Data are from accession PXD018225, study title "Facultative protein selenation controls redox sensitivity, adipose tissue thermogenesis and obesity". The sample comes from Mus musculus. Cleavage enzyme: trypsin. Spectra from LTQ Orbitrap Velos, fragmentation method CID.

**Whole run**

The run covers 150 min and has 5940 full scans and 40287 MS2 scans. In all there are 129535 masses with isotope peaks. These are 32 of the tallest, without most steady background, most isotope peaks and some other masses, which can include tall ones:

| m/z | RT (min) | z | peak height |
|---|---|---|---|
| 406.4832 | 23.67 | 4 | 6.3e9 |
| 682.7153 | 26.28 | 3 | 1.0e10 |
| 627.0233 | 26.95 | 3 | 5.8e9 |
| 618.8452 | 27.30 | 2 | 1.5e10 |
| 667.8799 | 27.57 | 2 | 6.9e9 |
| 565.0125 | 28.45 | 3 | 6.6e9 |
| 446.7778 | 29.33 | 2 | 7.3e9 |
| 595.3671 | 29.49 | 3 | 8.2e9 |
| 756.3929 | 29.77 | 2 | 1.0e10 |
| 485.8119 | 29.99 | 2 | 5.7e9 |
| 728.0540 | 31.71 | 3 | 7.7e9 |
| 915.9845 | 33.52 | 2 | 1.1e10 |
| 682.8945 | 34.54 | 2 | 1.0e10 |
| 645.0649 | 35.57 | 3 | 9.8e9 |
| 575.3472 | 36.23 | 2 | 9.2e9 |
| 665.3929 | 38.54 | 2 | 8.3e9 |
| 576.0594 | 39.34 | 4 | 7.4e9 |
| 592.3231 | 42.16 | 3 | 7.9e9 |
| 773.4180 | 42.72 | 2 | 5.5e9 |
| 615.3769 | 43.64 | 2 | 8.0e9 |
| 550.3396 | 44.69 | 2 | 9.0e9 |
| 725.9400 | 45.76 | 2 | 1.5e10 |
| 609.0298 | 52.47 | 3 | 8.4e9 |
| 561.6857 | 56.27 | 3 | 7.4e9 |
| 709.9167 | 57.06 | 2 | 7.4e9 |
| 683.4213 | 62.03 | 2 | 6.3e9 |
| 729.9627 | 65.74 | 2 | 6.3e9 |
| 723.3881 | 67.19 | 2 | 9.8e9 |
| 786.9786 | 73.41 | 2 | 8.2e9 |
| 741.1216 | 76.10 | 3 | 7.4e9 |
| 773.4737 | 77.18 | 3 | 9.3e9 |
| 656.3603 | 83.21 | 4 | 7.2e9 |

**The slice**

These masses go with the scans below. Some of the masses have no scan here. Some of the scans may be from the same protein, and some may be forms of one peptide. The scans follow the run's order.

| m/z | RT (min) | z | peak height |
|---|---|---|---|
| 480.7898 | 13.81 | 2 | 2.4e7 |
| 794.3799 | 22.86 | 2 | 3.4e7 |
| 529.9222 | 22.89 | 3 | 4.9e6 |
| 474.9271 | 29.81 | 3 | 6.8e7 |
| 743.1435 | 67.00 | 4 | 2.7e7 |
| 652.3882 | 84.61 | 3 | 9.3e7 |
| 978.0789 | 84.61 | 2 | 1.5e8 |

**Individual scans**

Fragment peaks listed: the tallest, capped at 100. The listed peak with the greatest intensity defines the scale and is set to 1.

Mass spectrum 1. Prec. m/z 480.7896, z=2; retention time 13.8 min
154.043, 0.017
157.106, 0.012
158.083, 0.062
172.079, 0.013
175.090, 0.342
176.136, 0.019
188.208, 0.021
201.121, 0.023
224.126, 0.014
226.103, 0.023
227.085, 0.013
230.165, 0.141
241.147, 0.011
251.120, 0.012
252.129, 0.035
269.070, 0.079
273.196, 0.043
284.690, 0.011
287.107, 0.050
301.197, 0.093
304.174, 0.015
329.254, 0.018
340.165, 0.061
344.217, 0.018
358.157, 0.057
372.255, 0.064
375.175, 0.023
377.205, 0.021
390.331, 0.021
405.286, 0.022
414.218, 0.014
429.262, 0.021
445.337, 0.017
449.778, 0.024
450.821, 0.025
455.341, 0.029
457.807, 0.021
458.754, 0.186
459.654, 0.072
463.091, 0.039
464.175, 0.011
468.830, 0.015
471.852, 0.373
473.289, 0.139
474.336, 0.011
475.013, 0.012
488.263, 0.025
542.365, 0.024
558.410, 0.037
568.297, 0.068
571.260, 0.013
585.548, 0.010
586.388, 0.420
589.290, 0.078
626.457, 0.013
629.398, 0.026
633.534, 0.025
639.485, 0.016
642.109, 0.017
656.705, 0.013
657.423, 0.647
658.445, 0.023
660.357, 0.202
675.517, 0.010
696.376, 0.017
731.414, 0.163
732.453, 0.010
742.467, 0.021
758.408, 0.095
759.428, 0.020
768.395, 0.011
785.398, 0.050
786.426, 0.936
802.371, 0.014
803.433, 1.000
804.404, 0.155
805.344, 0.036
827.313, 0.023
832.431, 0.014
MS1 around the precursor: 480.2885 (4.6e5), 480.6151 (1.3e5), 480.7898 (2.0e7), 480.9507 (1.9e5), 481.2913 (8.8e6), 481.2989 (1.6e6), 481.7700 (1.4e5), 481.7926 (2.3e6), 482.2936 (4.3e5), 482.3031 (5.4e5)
Best candidate: (+229.16)-ATALAER
ID confidence: 0.55
Next best: anything else (0.45)
Protein: Solute carrier family 22 member 3 (Slc22a3, Q9WTW5), if the peptide is right
Marked peaks: y4 at 488.263 | y6 at 660.357 | b1 at 301.197 | b3 at 473.289 | b4 at 586.388 | b5 at 657.423 | b6 at 786.426 | y1-H2O at 157.106 | y3-NH3 at 358.157 | tag ion at 230.165

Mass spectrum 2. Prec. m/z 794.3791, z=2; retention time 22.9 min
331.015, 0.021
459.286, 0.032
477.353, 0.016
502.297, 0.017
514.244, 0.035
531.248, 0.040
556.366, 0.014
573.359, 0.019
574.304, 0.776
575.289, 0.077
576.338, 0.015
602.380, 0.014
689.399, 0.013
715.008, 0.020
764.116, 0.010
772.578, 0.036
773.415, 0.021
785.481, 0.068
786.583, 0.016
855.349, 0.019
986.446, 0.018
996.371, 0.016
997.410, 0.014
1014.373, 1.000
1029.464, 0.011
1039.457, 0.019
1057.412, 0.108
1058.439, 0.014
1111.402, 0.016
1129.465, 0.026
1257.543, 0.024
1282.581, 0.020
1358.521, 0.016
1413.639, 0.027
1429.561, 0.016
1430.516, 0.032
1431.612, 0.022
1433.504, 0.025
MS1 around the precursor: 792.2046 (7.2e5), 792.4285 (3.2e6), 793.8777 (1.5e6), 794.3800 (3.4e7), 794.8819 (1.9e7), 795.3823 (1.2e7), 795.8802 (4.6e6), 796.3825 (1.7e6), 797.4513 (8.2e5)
Best candidate: (+229.16)-TQDPC(+125.05)SAPQMR
ID confidence: 0.99
Next best: none close
Protein: Utrophin (Utrn, E9Q6R7)
Marked peaks: y9 at 1129.465 | y10 at 1257.543 | b2 at 459.286 | b3 at 574.304 | b6 at 986.446 | b9 at 1282.581 | b10 at 1413.639 | y4-NH3 at 514.244 | y8-NH3 at 997.410 | b7-H2O at 1039.457

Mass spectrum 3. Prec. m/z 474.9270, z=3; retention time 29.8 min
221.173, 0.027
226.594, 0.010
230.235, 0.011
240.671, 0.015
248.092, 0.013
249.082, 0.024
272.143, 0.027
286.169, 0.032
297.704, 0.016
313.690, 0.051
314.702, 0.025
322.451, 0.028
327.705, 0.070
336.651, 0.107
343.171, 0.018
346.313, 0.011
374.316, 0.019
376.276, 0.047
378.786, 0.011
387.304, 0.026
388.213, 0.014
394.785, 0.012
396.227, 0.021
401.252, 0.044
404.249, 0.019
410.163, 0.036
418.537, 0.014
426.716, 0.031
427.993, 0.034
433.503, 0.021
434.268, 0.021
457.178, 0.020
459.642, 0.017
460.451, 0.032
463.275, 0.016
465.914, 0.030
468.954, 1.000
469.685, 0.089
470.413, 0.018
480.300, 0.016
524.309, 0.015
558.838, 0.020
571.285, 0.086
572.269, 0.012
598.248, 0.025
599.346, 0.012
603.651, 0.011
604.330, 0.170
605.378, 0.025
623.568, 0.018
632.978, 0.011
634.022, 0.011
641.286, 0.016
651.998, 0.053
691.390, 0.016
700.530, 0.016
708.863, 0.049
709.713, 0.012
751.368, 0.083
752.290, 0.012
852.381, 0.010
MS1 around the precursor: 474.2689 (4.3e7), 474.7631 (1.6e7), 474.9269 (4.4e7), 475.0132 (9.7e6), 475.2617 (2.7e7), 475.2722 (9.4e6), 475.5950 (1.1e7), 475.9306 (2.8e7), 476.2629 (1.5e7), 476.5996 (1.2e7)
Best candidate: (+229.16)-FGHTFC(+125.05)K(+229.16)
ID confidence: 0.90
Next best: none close
Protein: Transcriptional activator protein Pur-alpha (Pura, P42669)
Marked peaks: y1 at 376.276 | y2 at 604.330 | y4++ at 426.716 | b2 at 434.268 | b3++ at 286.169

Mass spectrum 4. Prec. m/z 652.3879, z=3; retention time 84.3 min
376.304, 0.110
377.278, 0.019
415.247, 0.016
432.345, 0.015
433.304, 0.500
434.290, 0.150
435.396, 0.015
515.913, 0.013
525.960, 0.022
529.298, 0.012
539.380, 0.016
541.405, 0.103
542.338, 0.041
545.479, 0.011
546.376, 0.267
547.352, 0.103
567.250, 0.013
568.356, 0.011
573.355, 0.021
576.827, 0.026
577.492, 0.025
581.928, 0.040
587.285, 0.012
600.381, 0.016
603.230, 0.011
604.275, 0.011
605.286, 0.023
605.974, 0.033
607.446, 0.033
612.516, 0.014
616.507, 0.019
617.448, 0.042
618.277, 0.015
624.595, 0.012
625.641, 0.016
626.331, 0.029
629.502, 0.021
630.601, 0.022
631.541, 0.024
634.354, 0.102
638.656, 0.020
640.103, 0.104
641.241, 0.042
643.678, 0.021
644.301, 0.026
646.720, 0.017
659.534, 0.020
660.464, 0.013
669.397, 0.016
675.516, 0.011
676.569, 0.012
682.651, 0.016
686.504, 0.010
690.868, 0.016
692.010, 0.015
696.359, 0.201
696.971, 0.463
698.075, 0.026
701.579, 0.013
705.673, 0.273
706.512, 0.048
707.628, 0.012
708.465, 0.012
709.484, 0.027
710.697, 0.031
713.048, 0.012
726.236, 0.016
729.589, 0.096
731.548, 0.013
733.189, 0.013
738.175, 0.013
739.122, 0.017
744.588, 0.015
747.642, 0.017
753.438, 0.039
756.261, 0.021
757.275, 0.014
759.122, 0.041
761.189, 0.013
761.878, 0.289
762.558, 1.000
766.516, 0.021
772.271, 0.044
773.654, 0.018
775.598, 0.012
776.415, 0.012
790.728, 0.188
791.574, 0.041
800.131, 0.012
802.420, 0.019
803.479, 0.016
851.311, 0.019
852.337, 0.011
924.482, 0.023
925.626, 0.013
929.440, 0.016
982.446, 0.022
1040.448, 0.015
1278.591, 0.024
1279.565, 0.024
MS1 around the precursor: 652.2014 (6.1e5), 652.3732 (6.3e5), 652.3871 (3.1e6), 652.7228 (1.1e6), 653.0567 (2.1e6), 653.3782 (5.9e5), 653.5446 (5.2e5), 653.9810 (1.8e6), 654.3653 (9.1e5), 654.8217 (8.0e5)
Best candidate: (+229.16)-LVVPASQC(+125.05)GSLIGK(+229.16)
ID confidence: 0.90
Next best: none close
Protein: Poly(rC)-binding protein 2 (Pcbp2, Q61990) (or a close relative)
Marked peaks: y2 at 433.304 | y3 at 546.376 | b3 at 541.405 | b5 at 709.484 | prec-NH3+++ at 646.720

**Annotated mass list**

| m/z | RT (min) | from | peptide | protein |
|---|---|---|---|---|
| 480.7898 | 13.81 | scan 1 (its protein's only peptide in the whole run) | (+229.16)-ATALAER (uncertain) | Slc22a3, if the peptide is right (rests on one peptide) |
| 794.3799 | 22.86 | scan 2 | (+229.16)-TQDPC(+125.05)SAPQMR | Utrn |
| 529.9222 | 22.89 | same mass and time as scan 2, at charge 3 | (+229.16)-TQDPC(+125.05)SAPQMR | Utrn |
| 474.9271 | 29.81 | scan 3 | (+229.16)-FGHTFC(+125.05)K(+229.16) | Pura |
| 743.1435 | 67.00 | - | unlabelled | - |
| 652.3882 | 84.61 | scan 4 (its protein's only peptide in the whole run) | (+229.16)-LVVPASQC(+125.05)GSLIGK(+229.16) | Pcbp2 (or a close relative) (rests on one peptide) |
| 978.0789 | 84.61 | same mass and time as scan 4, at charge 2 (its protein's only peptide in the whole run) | (+229.16)-LVVPASQC(+125.05)GSLIGK(+229.16) | Pcbp2 (or a close relative) (rests on one peptide) |